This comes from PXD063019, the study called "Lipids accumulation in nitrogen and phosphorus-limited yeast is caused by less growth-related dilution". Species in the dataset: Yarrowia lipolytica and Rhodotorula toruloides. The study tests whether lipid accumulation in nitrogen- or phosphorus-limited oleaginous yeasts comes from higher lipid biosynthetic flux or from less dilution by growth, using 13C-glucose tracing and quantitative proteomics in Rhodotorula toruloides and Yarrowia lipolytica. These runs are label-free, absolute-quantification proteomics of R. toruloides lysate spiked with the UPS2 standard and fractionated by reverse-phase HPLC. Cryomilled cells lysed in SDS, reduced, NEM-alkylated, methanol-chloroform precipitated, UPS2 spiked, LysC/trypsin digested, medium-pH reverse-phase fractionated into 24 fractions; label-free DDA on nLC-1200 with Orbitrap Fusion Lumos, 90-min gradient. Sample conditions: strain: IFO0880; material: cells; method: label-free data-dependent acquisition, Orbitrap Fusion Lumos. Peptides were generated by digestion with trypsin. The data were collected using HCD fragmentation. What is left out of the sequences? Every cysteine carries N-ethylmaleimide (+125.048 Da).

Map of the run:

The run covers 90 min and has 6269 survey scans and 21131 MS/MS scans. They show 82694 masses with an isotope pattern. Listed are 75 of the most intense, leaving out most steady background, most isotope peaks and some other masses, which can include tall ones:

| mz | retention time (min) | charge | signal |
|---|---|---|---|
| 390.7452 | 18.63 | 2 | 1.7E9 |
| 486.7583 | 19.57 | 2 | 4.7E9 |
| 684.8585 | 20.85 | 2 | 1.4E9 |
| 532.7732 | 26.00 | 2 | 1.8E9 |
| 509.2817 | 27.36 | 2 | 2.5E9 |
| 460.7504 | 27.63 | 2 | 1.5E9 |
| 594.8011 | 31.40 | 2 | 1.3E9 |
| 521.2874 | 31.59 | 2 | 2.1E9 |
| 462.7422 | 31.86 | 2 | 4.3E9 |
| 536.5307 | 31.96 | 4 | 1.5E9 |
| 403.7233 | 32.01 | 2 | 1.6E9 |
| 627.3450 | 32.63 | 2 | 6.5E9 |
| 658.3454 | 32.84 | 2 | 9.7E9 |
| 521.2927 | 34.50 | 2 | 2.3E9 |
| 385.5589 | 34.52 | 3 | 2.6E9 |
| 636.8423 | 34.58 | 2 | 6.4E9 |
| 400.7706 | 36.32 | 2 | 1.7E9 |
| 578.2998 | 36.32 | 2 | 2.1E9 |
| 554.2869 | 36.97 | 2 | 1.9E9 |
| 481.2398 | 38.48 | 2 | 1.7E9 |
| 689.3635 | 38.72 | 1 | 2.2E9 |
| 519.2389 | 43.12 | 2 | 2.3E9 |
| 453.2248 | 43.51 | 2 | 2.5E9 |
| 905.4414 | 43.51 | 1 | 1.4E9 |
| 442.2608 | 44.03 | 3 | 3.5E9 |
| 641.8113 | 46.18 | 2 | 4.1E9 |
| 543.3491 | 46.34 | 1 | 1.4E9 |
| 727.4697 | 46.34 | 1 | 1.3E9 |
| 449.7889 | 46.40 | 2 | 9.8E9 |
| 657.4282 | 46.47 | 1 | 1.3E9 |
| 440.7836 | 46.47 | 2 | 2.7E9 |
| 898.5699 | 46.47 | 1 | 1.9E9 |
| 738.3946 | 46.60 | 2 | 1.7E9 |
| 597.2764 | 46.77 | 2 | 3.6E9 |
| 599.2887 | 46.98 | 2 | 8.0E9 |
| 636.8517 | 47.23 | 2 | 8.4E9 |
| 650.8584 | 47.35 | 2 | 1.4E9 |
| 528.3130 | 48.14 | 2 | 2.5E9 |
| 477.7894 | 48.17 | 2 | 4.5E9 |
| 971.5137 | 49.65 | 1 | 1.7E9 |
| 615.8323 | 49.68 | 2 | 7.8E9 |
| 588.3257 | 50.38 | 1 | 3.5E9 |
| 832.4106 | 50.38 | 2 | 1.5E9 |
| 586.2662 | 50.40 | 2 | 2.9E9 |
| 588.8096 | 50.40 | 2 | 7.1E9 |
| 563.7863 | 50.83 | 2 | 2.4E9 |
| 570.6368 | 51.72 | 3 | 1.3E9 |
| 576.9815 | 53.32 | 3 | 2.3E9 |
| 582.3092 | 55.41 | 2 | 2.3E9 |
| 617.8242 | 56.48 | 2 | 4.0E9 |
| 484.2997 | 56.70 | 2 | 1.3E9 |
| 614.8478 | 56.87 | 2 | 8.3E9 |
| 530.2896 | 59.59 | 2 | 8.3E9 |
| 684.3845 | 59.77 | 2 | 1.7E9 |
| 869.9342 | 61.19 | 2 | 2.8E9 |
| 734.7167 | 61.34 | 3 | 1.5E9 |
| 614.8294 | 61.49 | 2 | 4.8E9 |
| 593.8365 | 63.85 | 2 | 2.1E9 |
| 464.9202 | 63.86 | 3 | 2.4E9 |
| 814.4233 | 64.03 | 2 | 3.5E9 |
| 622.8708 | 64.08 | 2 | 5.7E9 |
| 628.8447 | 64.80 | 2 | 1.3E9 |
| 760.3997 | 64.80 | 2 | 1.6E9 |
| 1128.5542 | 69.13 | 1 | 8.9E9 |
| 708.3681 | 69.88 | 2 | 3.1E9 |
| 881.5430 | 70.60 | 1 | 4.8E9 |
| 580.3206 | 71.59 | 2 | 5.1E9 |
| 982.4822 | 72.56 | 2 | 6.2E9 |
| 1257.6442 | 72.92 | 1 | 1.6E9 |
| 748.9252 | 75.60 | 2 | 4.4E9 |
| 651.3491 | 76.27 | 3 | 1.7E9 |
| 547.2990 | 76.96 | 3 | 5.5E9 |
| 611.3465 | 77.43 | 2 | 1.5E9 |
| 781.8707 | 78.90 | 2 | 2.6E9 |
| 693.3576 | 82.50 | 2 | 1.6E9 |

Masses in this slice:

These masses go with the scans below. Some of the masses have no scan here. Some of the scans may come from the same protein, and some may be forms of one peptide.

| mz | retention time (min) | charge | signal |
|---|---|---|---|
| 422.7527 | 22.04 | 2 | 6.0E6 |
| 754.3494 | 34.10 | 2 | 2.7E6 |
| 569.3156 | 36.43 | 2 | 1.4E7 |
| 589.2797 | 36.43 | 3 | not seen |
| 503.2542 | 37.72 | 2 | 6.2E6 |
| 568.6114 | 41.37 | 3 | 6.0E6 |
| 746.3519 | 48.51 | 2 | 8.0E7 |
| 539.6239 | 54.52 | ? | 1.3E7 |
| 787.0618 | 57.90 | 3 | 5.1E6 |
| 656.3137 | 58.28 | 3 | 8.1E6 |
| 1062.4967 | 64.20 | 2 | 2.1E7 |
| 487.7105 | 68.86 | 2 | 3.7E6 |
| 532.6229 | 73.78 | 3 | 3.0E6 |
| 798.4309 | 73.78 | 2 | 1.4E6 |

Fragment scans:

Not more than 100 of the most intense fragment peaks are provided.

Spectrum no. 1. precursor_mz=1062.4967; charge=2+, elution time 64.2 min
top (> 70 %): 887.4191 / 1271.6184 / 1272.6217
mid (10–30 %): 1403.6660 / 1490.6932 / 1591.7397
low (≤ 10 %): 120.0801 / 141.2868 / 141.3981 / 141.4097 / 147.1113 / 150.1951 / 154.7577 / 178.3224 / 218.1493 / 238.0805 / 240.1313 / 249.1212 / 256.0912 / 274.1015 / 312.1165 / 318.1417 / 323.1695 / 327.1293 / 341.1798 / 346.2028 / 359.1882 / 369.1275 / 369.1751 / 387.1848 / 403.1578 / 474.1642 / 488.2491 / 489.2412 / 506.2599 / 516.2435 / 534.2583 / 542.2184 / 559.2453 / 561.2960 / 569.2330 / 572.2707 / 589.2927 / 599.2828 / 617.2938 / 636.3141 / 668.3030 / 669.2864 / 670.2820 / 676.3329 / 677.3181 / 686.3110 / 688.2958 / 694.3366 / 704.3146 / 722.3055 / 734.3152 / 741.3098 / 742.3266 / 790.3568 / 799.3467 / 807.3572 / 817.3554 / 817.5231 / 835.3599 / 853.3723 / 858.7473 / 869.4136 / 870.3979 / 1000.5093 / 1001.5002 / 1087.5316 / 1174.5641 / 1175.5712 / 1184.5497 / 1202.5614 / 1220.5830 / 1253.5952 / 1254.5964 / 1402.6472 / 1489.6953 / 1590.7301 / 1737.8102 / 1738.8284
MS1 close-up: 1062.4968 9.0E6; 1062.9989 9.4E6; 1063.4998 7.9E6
ID: EGSIFTSMPSSIPNDSQQAK (confident, 99%)
From: HECT-type E3 ubiquitin transferase (FGENESH: predicted gene_1.791, A0A0K3C8X7)
Peak annotations: 120.0801: immonium F; 147.1113: y1; 218.1493: y2; 249.1212: int FT; 256.0912: b3-H2O; 274.1015: b3; 327.1293: int PND; 346.2028: y3; 359.1882: a4; 369.1751: b4-H2O; 387.1848: b4; 506.2599: a5; 516.2435: b5-H2O; 534.2583: b5; 542.2184: int PNDSQ; 561.2960: y5; 617.2938: b6-H2O; 636.3141: y12^2; 676.3329: y6; 704.3146: b7-H2O; 790.3568: y7; 835.3599: b8-H2O; 853.3723: b8; 869.4136: y16^2; 870.3979: y8-NH3; 887.4191: y8; 1000.5093: y9; 1087.5316: y10; 1174.5641: y11; 1175.5712: y11 iso1; 1253.5952: y12-H2O; 1254.5964: y12-NH3; 1271.6184: y12; 1272.6217: y12 iso1; 1402.6472: y13; 1489.6953: y14; 1590.7301: y15; 1737.8102: y16

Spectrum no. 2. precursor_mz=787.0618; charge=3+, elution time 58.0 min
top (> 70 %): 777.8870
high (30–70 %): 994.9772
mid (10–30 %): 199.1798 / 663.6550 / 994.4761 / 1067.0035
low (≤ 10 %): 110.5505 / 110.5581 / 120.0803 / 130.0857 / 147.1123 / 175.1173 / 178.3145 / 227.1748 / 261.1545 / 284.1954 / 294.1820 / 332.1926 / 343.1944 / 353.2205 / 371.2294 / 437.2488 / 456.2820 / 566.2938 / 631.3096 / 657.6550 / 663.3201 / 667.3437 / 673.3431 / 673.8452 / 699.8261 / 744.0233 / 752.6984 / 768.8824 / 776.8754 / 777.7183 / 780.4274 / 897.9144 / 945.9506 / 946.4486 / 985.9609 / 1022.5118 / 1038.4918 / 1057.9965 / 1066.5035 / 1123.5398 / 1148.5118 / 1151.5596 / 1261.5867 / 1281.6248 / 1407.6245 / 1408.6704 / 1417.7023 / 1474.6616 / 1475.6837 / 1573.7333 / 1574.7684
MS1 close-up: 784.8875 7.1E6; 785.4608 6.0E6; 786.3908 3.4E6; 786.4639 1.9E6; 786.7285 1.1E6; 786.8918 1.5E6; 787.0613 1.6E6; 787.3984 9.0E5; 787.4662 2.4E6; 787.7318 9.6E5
ID: LIGSPPGYVGHEEGGQLTEYVR with an M+1 precursor (confident, 99%)
From: RHTO0S01e10836g1_1 (RHTO0S_01e10836g, A0A061AKZ3)
Peak annotations: 175.1173: y1; 199.1798: a2; 227.1748: b2; 284.1954: b3; 343.1944: int QLT; 353.2205: b4-H2O; 371.2294: b4; 437.2488: y3; 566.2938: y4; 667.3437: y5; 780.4274: y6; 945.9506: y17^2; 946.4486: y17^2 iso1; 985.9609: y18-NH3^2; 994.4761: y18^2; 994.9772: y18^2 iso1; 1022.5118: y9; 1057.9965: y20-NH3^2; 1066.5035: y20^2; 1067.0035: y20^2 iso1; 1151.5596: y10; 1573.7333: y14

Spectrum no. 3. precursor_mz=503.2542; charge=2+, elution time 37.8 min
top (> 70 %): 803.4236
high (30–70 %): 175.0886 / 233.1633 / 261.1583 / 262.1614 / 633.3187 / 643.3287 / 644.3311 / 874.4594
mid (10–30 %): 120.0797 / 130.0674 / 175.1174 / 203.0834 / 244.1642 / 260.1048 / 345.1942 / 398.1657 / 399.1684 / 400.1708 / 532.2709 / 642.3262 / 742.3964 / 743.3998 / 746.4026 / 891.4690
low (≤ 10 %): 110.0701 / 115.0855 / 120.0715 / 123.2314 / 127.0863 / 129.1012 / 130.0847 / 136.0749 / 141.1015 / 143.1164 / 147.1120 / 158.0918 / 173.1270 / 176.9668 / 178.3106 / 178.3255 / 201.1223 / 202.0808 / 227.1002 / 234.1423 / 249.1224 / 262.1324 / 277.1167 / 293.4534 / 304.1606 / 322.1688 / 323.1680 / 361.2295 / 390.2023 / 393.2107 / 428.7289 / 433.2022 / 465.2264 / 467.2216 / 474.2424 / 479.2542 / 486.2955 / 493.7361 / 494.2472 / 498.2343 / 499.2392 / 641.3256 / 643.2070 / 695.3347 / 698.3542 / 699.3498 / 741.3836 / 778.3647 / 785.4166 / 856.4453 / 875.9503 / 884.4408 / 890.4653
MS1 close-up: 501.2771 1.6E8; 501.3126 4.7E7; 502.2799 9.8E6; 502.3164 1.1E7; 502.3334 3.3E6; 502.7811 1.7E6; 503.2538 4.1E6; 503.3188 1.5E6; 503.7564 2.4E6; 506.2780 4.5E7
ID: MAGLTVEER (confident, 99%)
From: HECT-type E3 ubiquitin transferase (FGENESH: predicted gene_1.791, A0A0K3C8X7)
Peak annotations: 158.0918: y1-NH3; 173.1270: int TV-CO; 175.0886: a2; 175.1174: y1; 201.1223: int TV; 203.0834: b2; 260.1048: b3; 304.1606: y2; 393.2107: y7-H2O^2; 428.7289: y8-H2O^2; 433.2022: y3; 494.2472: p-H2O^2; 532.2709: y4; 633.3187: y5; 746.4026: y6; 785.4166: y7-H2O; 803.4236: y7; 856.4453: y8-H2O; 874.4594: y8

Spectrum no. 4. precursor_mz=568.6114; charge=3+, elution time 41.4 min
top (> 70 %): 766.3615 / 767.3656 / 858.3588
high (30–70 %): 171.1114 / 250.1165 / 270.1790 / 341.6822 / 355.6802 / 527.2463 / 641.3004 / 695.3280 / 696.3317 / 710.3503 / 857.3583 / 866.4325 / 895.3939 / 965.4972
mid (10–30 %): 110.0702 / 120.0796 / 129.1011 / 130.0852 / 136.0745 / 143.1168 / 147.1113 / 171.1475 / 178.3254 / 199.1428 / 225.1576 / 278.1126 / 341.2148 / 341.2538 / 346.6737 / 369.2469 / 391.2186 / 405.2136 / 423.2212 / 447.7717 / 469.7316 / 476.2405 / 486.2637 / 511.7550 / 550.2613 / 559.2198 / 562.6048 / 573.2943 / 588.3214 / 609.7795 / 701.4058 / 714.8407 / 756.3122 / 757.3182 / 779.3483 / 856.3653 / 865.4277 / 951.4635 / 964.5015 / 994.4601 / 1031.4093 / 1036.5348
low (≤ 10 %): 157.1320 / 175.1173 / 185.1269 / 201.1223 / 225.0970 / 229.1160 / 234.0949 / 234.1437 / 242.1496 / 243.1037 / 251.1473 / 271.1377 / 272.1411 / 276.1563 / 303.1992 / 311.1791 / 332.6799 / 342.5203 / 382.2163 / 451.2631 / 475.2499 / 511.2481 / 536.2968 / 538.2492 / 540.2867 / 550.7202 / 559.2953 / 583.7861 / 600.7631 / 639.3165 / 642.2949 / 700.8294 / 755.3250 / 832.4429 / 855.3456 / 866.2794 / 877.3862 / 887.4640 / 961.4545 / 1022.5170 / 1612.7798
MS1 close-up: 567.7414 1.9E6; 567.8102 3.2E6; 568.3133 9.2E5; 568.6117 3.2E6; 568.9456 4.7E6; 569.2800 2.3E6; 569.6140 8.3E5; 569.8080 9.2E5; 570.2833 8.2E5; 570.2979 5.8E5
ID: LRTN(deam)SHVEDIDFEK (probable, 95%)
From: FAD-binding domain-containing protein (AAT19DRAFT_10338, A0A2T0A0D9)
Peak annotations: 110.0702: immonium H; 120.0796: immonium F; 129.1011: y1-H2O; 130.0852: y1-NH3; 147.1113: y1; 276.1563: y2; 346.6737: b6-H2O^2; 355.6802: b6^2; 405.2136: b7^2; 423.2212: y3; 469.7316: b8^2; 486.2637: b4; 527.2463: b9^2; 538.2492: y4; 562.6048: p-H2O^3; 573.2943: b5; 583.7861: b10^2; 600.7631: y10-H2O^2; 609.7795: y10^2; 641.3004: b11^2; 710.3503: b6; 714.8407: b12^2; 766.3615: y6; 779.3483: b13^2; 877.3862: y7-H2O; 895.3939: y7; 994.4601: y8

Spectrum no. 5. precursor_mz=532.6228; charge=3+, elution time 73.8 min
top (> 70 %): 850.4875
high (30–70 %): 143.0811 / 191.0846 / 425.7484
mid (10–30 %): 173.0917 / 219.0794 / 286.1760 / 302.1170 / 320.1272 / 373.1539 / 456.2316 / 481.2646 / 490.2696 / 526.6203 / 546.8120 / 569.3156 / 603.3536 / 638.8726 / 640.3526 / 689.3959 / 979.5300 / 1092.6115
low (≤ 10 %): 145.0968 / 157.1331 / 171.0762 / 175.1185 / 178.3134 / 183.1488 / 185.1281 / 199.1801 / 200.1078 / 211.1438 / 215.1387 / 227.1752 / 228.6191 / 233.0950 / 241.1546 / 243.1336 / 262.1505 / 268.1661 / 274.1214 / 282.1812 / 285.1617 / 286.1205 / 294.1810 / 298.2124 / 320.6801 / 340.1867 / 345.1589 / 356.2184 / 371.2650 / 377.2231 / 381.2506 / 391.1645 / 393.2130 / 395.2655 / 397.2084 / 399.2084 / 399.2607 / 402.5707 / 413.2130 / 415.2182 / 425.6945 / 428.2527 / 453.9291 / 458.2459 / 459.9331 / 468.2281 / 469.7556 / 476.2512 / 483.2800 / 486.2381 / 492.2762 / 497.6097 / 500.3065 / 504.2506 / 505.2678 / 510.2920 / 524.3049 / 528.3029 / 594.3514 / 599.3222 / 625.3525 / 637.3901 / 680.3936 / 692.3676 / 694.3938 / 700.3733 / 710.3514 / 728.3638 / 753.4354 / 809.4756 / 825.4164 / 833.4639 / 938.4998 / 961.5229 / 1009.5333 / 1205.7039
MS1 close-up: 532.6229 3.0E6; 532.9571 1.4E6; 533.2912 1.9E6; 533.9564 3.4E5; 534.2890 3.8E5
ID: SMTALLEPLAIGHSR (confident, 99%)
From: Uncharacterized protein (AAT19DRAFT_9818, A0A2T0A144)
Peak annotations: 145.0968: int TA-CO; 157.1331: int AL-CO; 173.0917: int TA; 175.1185: y1; 183.1488: int PL-CO; 185.1281: int AL; 191.0846: a2; 199.1801: int LL-CO; 200.1078: y3^2; 211.1438: int PL; 215.1387: int LE-CO; 219.0794: b2; 227.1752: int LL; 228.6191: y4^2; 233.0950: int MT; 243.1336: int LE; 262.1505: y2; 268.1661: int TAL-H2O; 282.1812: int PLA; 285.1617: y5^2; 286.1760: int TAL; 298.2124: int ALL; 302.1170: b3-H2O; 320.1272: b3; 320.6801: y6^2; 340.1867: int LEP; 356.2184: int LLE; 373.1539: b4-H2O; 377.2231: y7^2; 391.1645: b4; 395.2655: int PLAI; 399.2084: y3; 399.2607: int TALL; 425.7484: y8^2; 456.2316: y4; 459.9331: y13^3; 476.2512: a5; 481.2646: y9-H2O^2; 486.2381: b5-H2O; 490.2696: y9^2; 504.2506: b5; 526.6203: p-H2O^3; 546.8120: y10^2; 569.3156: y5; 594.3514: y11-H2O^2; 599.3222: b6-H2O; 603.3536: y11^2; 638.8726: y12^2; 640.3526: y6; 680.3936: y13-H2O^2; 689.3959: y13^2; 728.3638: b7-H2O; 753.4354: y7; 825.4164: b8-H2O; 833.4639: y8-NH3; 850.4875: y8; 938.4998: b9-H2O; 961.5229: y9-H2O; 979.5300: y9; 1009.5333: b10-H2O; 1092.6115: y10; 1205.7039: y11

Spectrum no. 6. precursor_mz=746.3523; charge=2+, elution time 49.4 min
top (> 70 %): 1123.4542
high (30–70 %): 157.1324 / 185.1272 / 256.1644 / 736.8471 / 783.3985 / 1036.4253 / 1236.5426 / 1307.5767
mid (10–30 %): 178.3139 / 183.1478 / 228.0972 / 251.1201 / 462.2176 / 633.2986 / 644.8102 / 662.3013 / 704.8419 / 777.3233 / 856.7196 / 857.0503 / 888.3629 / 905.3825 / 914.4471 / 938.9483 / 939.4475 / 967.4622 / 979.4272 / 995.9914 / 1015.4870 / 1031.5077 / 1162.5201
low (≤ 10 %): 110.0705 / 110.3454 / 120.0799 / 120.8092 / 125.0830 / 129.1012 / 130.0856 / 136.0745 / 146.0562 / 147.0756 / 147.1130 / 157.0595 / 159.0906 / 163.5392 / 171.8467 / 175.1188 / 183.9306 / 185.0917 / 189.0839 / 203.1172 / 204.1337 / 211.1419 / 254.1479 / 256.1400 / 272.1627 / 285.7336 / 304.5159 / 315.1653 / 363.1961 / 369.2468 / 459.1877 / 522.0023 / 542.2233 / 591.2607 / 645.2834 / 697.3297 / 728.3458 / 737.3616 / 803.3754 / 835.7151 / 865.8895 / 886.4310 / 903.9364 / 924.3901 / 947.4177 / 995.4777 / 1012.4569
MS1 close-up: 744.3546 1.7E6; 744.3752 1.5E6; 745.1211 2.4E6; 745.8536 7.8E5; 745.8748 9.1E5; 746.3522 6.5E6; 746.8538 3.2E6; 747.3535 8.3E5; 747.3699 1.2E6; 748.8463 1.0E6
ID: AIALSMQDAEEEGK (confident, 99%)
From: VWFA domain-containing protein (FGENESH: predicted gene_1.63, A0A0K3C6D2)
Peak annotations: 129.1012: y1-H2O; 130.0856: y1-NH3; 147.1130: y1; 157.1324: a2; 185.1272: b2; 204.1337: y2; 256.1644: b3; 315.1653: y3-H2O; 369.2468: b4; 462.2176: y4; 591.2607: y5; 662.3013: y6; 777.3233: y7; 888.3629: y8-NH3; 905.3825: y8; 1036.4253: y9; 1123.4542: y10; 1236.5426: y11; 1307.5767: y12

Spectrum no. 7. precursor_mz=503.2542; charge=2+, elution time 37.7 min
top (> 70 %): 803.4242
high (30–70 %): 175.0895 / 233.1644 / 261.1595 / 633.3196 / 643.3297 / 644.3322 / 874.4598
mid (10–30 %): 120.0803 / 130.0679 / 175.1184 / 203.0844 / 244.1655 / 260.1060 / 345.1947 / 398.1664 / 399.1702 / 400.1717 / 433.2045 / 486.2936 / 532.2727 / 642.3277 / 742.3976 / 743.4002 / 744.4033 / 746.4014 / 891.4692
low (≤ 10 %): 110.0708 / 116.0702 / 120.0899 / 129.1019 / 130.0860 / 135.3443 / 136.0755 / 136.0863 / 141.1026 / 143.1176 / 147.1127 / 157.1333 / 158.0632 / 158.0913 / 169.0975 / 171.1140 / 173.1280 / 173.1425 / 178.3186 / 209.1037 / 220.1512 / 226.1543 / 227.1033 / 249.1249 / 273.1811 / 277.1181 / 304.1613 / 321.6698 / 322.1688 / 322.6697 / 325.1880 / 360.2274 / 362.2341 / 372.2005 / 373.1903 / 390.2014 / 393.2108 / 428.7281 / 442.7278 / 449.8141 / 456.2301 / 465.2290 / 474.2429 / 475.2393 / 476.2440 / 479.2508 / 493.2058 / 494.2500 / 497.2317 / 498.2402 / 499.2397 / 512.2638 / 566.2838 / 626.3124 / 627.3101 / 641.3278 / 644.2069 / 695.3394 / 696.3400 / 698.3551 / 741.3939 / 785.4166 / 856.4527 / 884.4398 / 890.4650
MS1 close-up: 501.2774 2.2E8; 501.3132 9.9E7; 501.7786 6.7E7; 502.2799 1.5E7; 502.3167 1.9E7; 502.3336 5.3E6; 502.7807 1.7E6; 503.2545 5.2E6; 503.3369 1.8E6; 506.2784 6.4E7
Same precursor as scan 3 and at about the same time. Recurring here: that scan's y1, y2, y3, y4, y5, y6, y7 and y8.
ID: MAGLTVEER (confident, 99%)
From: HECT-type E3 ubiquitin transferase (FGENESH: predicted gene_1.791, A0A0K3C8X7)
Peak annotations: 143.1176: int GL-CO; 158.0913: y1-NH3; 171.1140: int GL; 175.0895: a2; 175.1184: y1; 203.0844: b2; 260.1060: b3; 304.1613: y2; 345.1947: a4; 373.1903: b4; 393.2108: y7-H2O^2; 428.7281: y8-H2O^2; 433.2045: y3; 456.2301: b5-H2O; 494.2500: p-H2O^2; 532.2727: y4; 633.3196: y5; 746.4014: y6; 785.4166: y7-H2O; 803.4242: y7; 856.4527: y8-H2O; 874.4598: y8

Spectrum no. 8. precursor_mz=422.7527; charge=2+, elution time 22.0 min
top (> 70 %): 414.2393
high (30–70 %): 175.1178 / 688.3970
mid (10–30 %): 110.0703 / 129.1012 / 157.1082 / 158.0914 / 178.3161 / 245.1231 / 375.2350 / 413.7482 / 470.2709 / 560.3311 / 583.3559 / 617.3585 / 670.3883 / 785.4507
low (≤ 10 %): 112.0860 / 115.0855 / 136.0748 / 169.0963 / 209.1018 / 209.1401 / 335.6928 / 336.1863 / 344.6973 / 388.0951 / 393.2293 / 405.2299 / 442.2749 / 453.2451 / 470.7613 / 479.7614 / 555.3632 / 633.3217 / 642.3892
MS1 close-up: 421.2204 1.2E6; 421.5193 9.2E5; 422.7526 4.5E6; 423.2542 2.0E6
ID: RALELSR (probable, 90%)
From: VWFA domain-containing protein (FGENESH: predicted gene_1.63, A0A0K3C6D2)
Peak annotations: 112.0860: immonium R-NH3; 157.1082: y1-H2O; 158.0914: y1-NH3; 175.1178: y1; 245.1231: y2-NH3; 335.6928: b6^2; 336.1863: y6-NH3^2; 344.6973: y6^2; 375.2350: y3; 413.7482: p-H2O^2; 414.2393: p-NH3^2; 442.2749: a4; 453.2451: b4-NH3; 470.2709: b4; 555.3632: a5; 583.3559: b5; 617.3585: y5; 642.3892: a6; 670.3883: b6; 688.3970: y6

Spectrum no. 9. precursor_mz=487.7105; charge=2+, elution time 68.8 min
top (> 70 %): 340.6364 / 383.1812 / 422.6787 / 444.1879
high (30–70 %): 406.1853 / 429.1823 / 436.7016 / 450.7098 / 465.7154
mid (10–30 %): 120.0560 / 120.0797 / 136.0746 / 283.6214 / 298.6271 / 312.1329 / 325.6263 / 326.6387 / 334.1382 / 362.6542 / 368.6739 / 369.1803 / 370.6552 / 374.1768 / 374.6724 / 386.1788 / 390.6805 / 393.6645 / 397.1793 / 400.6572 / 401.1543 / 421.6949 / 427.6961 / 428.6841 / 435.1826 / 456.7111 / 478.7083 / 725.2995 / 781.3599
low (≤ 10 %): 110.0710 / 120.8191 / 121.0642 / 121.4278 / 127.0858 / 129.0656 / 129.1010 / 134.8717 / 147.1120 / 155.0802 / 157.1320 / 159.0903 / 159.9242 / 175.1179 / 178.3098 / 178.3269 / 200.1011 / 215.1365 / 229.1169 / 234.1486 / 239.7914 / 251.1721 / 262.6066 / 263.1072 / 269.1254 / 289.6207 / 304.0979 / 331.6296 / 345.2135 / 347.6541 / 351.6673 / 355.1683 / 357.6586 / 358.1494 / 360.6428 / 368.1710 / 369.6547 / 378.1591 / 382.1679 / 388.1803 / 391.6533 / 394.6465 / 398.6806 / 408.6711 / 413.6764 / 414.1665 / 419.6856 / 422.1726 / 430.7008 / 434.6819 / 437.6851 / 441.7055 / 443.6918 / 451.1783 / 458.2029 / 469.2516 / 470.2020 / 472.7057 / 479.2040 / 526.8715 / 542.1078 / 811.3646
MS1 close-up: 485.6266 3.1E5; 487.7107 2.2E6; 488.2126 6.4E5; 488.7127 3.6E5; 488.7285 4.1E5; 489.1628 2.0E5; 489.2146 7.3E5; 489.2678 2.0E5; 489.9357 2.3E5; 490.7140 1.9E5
ID: no peptide assigned

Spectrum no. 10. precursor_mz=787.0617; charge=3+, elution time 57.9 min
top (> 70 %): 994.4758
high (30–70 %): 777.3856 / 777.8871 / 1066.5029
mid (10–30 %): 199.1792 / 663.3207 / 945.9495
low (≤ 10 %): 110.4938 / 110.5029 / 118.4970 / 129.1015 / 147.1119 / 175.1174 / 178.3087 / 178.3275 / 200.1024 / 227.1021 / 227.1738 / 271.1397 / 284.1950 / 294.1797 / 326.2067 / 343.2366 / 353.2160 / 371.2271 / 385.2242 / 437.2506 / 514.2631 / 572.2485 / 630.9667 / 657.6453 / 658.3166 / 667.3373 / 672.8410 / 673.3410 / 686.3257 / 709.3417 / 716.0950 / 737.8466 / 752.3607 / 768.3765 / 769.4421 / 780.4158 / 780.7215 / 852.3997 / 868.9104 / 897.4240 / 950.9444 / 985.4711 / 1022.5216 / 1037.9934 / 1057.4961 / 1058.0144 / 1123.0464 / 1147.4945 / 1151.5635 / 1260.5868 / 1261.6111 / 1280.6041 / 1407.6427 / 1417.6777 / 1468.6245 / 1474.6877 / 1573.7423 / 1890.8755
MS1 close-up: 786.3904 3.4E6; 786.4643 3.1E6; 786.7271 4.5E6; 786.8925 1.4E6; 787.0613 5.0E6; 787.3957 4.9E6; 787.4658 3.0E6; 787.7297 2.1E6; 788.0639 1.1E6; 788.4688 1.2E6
ID: LIGSPPGYVGHEEGGQLTEYVR with an M+1 precursor (confident, 99%)
From: RHTO0S01e10836g1_1 (RHTO0S_01e10836g, A0A061AKZ3)
Peak annotations: 175.1174: y1; 199.1792: a2; 227.1738: b2; 284.1950: b3; 353.2160: b4-H2O; 371.2271: b4; 437.2506: y3; 514.2631: int PPGYV; 667.3373: y5; 709.3417: y12^2; 737.8466: y13^2; 780.4158: y6; 780.7215: p-H2O^3; 868.9104: y15^2; 897.4240: y16^2; 945.9495: y17^2; 985.4711: y18-H2O^2; 994.4758: y18^2; 1022.5216: y9; 1037.9934: y19^2; 1057.4961: y20-H2O^2; 1066.5029: y20^2; 1123.0464: y21^2; 1151.5635: y10; 1280.6041: y11; 1417.6777: y12; 1474.6877: y13; 1573.7423: y14; 1890.8755: y17

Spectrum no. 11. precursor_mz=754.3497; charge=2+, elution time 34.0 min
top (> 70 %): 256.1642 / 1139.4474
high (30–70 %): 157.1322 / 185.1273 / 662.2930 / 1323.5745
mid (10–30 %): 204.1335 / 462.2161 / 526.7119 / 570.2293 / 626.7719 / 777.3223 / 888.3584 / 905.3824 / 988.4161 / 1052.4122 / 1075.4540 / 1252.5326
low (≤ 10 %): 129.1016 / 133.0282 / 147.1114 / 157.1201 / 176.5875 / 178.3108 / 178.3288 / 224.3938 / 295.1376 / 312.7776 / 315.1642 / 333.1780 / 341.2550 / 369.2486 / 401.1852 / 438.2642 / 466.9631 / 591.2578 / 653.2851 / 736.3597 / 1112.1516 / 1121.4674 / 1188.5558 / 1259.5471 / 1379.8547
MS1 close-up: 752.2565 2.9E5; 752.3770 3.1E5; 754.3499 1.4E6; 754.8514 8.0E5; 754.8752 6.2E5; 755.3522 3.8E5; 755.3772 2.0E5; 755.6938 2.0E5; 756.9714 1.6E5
Against scan 6, the neutral mass is about 15.99 Da heavier. Shared peaks include that scan's b4, y1, y2, y4, y5, y6, y7 and y8. Moved by the same mass: scan 6's y9 to 1052.4122, y10 to 1139.4474, y11 to 1252.5326, y12 to 1323.5745.
ID: AIALSM(ox)QDAEEEGK (confident, 99%)
From: VWFA domain-containing protein (FGENESH: predicted gene_1.63, A0A0K3C6D2)
Peak annotations: 129.1016: y1-H2O; 147.1114: y1; 157.1322: a2; 185.1273: b2; 204.1335: y2; 256.1642: b3; 315.1642: y3-H2O; 333.1780: y3; 341.2550: a4; 369.2486: b4; 438.2642: b5-H2O; 462.2161: y4; 526.7119: y9^2; 570.2293: y10^2; 591.2578: y5; 626.7719: y11^2; 653.2851: y12-H2O^2; 662.2930: y6; 777.3223: y7; 888.3584: y8-NH3; 905.3824: y8; 988.4161: y9-CH4SO; 1052.4122: y9; 1075.4540: y10-CH4SO; 1139.4474: y10; 1252.5326: y11; 1323.5745: y12

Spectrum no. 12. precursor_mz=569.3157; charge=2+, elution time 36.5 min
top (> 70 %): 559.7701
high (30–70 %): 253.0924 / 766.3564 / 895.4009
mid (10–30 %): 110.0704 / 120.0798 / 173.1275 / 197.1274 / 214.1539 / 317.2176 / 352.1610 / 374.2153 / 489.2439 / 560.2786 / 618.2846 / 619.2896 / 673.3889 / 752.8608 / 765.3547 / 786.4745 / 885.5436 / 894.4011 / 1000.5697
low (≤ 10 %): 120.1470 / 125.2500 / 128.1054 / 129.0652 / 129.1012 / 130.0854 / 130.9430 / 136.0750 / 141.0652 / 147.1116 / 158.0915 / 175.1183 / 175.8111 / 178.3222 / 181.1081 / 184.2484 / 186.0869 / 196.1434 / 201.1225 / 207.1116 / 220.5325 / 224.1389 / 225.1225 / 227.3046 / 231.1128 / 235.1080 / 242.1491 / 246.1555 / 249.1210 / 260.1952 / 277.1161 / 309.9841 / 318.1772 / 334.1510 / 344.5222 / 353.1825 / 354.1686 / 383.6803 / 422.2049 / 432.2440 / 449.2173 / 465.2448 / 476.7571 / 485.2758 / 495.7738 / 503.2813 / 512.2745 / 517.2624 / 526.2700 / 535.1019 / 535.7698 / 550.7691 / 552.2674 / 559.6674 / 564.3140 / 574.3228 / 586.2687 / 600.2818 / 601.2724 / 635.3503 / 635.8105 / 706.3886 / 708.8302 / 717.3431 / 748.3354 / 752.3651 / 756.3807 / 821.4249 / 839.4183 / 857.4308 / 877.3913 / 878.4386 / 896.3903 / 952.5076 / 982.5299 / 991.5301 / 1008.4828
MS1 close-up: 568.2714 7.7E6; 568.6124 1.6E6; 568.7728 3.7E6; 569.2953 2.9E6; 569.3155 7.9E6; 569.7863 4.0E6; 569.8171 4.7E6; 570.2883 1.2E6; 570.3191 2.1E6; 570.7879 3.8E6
ID: HDVIVAADGIK (confident, 99%)
From: FAD-binding domain-containing protein (AAT19DRAFT_10338, A0A2T0A0D9)
Peak annotations: 110.0704: immonium H; 129.1012: y1-H2O; 130.0854: y1-NH3; 147.1116: y1; 253.0924: b2; 260.1952: y2; 317.2176: y3; 318.1772: b6^2; 334.1510: b3-H2O; 352.1610: b3; 432.2440: y4; 465.2448: b4; 485.2758: y5-H2O; 503.2813: y5; 564.3140: b5; 574.3228: y6; 635.3503: b6; 673.3889: y7; 706.3886: b7; 786.4745: y8; 821.4249: b8; 878.4386: b9; 885.5436: y9; 991.5301: b10; 1000.5697: y10
Probable co-eluting peptide: QLEFEDQAR, charge 2, m/z 568.27; its peaks: 175.1183: y1; 242.1491: b2; 246.1555: y2; 374.2153: y3; 489.2439: y4; 618.2846: y5; 765.3547: y6

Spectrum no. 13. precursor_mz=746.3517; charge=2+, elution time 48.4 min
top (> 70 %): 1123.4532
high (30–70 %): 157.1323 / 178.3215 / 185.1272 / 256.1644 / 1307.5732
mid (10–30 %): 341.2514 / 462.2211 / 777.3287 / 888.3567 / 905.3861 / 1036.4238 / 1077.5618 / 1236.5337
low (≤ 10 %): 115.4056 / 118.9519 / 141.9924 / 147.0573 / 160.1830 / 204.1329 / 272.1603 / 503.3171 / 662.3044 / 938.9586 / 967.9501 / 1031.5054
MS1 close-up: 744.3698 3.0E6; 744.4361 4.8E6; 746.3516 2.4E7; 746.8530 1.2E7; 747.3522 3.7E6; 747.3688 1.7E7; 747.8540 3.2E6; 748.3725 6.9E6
Same precursor as scan 6. The peaks in common include that scan's y4, y6, y7, y8, y9, y10, y11 and y12.
ID: AIALSMQDAEEEGK (confident, 99%)
From: VWFA domain-containing protein (FGENESH: predicted gene_1.63, A0A0K3C6D2)
Peak annotations: 157.1323: a2; 185.1272: b2; 204.1329: y2; 256.1644: b3; 272.1603: int ALS; 462.2211: y4; 662.3044: y6; 777.3287: y7; 888.3567: y8-NH3; 905.3861: y8; 1036.4238: y9; 1123.4532: y10; 1236.5337: y11; 1307.5732: y12

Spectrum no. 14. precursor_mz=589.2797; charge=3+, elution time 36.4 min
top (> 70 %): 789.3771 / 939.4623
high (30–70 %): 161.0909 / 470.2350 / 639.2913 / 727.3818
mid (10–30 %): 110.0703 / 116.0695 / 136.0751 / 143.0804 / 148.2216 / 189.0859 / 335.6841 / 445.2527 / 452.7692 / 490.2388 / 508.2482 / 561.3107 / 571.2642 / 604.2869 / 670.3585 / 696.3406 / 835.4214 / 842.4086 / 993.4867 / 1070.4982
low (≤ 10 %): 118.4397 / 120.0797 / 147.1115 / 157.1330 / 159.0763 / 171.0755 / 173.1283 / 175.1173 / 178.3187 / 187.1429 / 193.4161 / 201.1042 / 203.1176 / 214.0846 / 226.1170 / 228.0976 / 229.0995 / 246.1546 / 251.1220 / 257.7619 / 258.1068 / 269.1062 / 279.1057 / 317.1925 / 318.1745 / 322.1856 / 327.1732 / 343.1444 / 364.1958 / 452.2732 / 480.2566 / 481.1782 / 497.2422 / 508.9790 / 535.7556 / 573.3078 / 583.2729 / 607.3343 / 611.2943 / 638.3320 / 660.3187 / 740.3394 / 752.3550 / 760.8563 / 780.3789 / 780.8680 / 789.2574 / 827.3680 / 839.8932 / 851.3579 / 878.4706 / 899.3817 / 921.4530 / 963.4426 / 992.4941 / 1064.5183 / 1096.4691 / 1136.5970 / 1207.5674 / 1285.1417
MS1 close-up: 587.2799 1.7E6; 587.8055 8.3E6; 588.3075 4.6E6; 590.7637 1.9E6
ID: STGEALHMPDGPQQAAR (confident, 99%)
From: FAD-binding domain-containing protein (AAT19DRAFT_10338, A0A2T0A0D9)
Peak annotations: 110.0703: immonium H; 143.0804: int AA; 159.0763: int TG; 161.0909: a2; 171.0755: b2-H2O; 175.1173: y1; 189.0859: b2; 201.1042: int MP-CO; 226.1170: int PQ; 228.0976: b3-H2O; 229.0995: int MP; 246.1546: y2; 258.1068: int GEA; 269.1062: int HM; 317.1925: y3; 322.1856: int ALH; 327.1732: y6-NH3^2; 335.6841: y6^2; 364.1958: y7^2; 445.2527: y4; 470.2350: y9^2; 535.7556: y10^2; 573.3078: y5; 583.2729: p-H2O^3; 604.2869: y11^2; 670.3585: y6; 727.3818: y7; 752.3550: y14-NH3^2; 780.3789: y15-H2O^2; 780.8680: y15-NH3^2; 789.3771: y15^2; 827.3680: b8; 839.8932: y16^2; 842.4086: y8; 921.4530: y9-H2O; 939.4623: y9; 1070.4982: y10; 1096.4691: b11; 1207.5674: y11

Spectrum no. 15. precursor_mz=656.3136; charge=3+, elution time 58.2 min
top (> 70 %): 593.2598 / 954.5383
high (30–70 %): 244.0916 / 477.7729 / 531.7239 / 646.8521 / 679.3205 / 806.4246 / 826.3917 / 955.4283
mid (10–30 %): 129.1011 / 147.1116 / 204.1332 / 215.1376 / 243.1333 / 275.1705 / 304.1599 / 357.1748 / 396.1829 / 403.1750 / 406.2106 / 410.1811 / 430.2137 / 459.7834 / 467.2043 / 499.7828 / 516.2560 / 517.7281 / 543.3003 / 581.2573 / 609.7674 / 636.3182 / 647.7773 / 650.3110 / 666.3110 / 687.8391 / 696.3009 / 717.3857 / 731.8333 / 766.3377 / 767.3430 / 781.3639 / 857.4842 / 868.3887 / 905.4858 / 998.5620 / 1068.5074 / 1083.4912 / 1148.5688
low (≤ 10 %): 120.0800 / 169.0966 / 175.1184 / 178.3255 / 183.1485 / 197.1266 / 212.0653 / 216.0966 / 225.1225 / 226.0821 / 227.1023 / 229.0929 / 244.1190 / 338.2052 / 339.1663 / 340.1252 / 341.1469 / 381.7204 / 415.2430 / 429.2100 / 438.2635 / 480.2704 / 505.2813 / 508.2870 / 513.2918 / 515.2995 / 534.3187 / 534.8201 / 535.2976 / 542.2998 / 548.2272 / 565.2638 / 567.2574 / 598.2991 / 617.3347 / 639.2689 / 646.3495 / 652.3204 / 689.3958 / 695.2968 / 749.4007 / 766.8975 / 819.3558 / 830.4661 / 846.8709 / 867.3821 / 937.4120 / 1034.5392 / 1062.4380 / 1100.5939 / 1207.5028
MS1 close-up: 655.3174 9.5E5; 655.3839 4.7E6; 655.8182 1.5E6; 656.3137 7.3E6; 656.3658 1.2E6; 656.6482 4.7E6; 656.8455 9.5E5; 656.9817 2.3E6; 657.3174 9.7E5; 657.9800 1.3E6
ID: CRAHPENEVGLMVMAGK (confident, 99%)
From: VWFA domain-containing protein (FGENESH: predicted gene_1.63, A0A0K3C6D2)
Peak annotations: 129.1011: y1-H2O; 147.1116: y1; 204.1332: y2; 275.1705: y3; 341.1469: int PEN; 406.2106: y4; 410.1811: b6^2; 467.2043: b7^2; 505.2813: y5; 531.7239: b8^2; 565.2638: a4; 581.2573: b9^2; 593.2598: b4; 609.7674: b10^2; 636.3182: y6; 650.3110: p-H2O^3; 666.3110: b11^2; 679.3205: y13-NH3^2; 687.8391: y13^2; 731.8333: b12^2; 749.4007: y7; 781.3639: b13^2; 806.4246: y8; 819.3558: b6; 905.4858: y9; 1034.5392: y10; 1062.4380: b8; 1148.5688: y11

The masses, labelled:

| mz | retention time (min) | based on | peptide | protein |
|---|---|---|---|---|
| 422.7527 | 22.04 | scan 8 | RALELSR | VWFA domain-containing protein (A0A0K3C6D2) |
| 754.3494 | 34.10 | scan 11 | AIALSM(ox)QDAEEEGK | VWFA domain-containing protein (A0A0K3C6D2) |
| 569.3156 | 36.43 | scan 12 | HDVIVAADGIK | FAD-binding domain-containing protein (A0A2T0A0D9) |
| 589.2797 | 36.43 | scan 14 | STGEALHMPDGPQQAAR | FAD-binding domain-containing protein (A0A2T0A0D9) |
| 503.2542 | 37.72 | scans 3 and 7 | MAGLTVEER | HECT-type E3 ubiquitin transferase (A0A0K3C8X7) |
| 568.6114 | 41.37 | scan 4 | LRTN(deam)SHVEDIDFEK | FAD-binding domain-containing protein (A0A2T0A0D9) |
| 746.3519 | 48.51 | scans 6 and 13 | AIALSMQDAEEEGK | VWFA domain-containing protein (A0A0K3C6D2) |
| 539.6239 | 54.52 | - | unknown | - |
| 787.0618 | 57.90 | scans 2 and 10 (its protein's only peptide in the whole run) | LIGSPPGYVGHEEGGQLTEYVR with an M+1 precursor | RHTO0S01e10836g1_1 (A0A061AKZ3) (rests on one peptide) |
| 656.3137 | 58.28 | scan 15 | CRAHPENEVGLMVMAGK | VWFA domain-containing protein (A0A0K3C6D2) |
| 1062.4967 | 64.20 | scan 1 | EGSIFTSMPSSIPNDSQQAK | HECT-type E3 ubiquitin transferase (A0A0K3C8X7) |
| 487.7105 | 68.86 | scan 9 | unknown | - |
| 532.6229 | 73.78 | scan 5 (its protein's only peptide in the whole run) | SMTALLEPLAIGHSR | Uncharacterized protein (A0A2T0A144) (rests on one peptide) |
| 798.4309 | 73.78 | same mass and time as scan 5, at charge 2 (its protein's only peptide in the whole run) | SMTALLEPLAIGHSR | Uncharacterized protein (A0A2T0A144) (rests on one peptide) |

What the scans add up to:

- Scans 1, 3 and 7: 2 peptides of HECT-type E3 ubiquitin transferase (FGENESH: predicted gene_1.791, A0A0K3C8X7). These scans cover residues 1533-1552 and 1975-1983 of its 2059 residues.
- Scans 4, 12 and 14: 3 peptides of FAD-binding domain-containing protein (AAT19DRAFT_10338, A0A2T0A0D9). These scans cover residues 142-155, 168-178 and 381-397 of its 439 residues.
- Scans 6, 8, 11, 13 and 15: 3 peptides of VWFA domain-containing protein (FGENESH: predicted gene_1.63, A0A0K3C6D2). These scans cover residues 41-57, 345-351 and 383-396 of its 401 residues.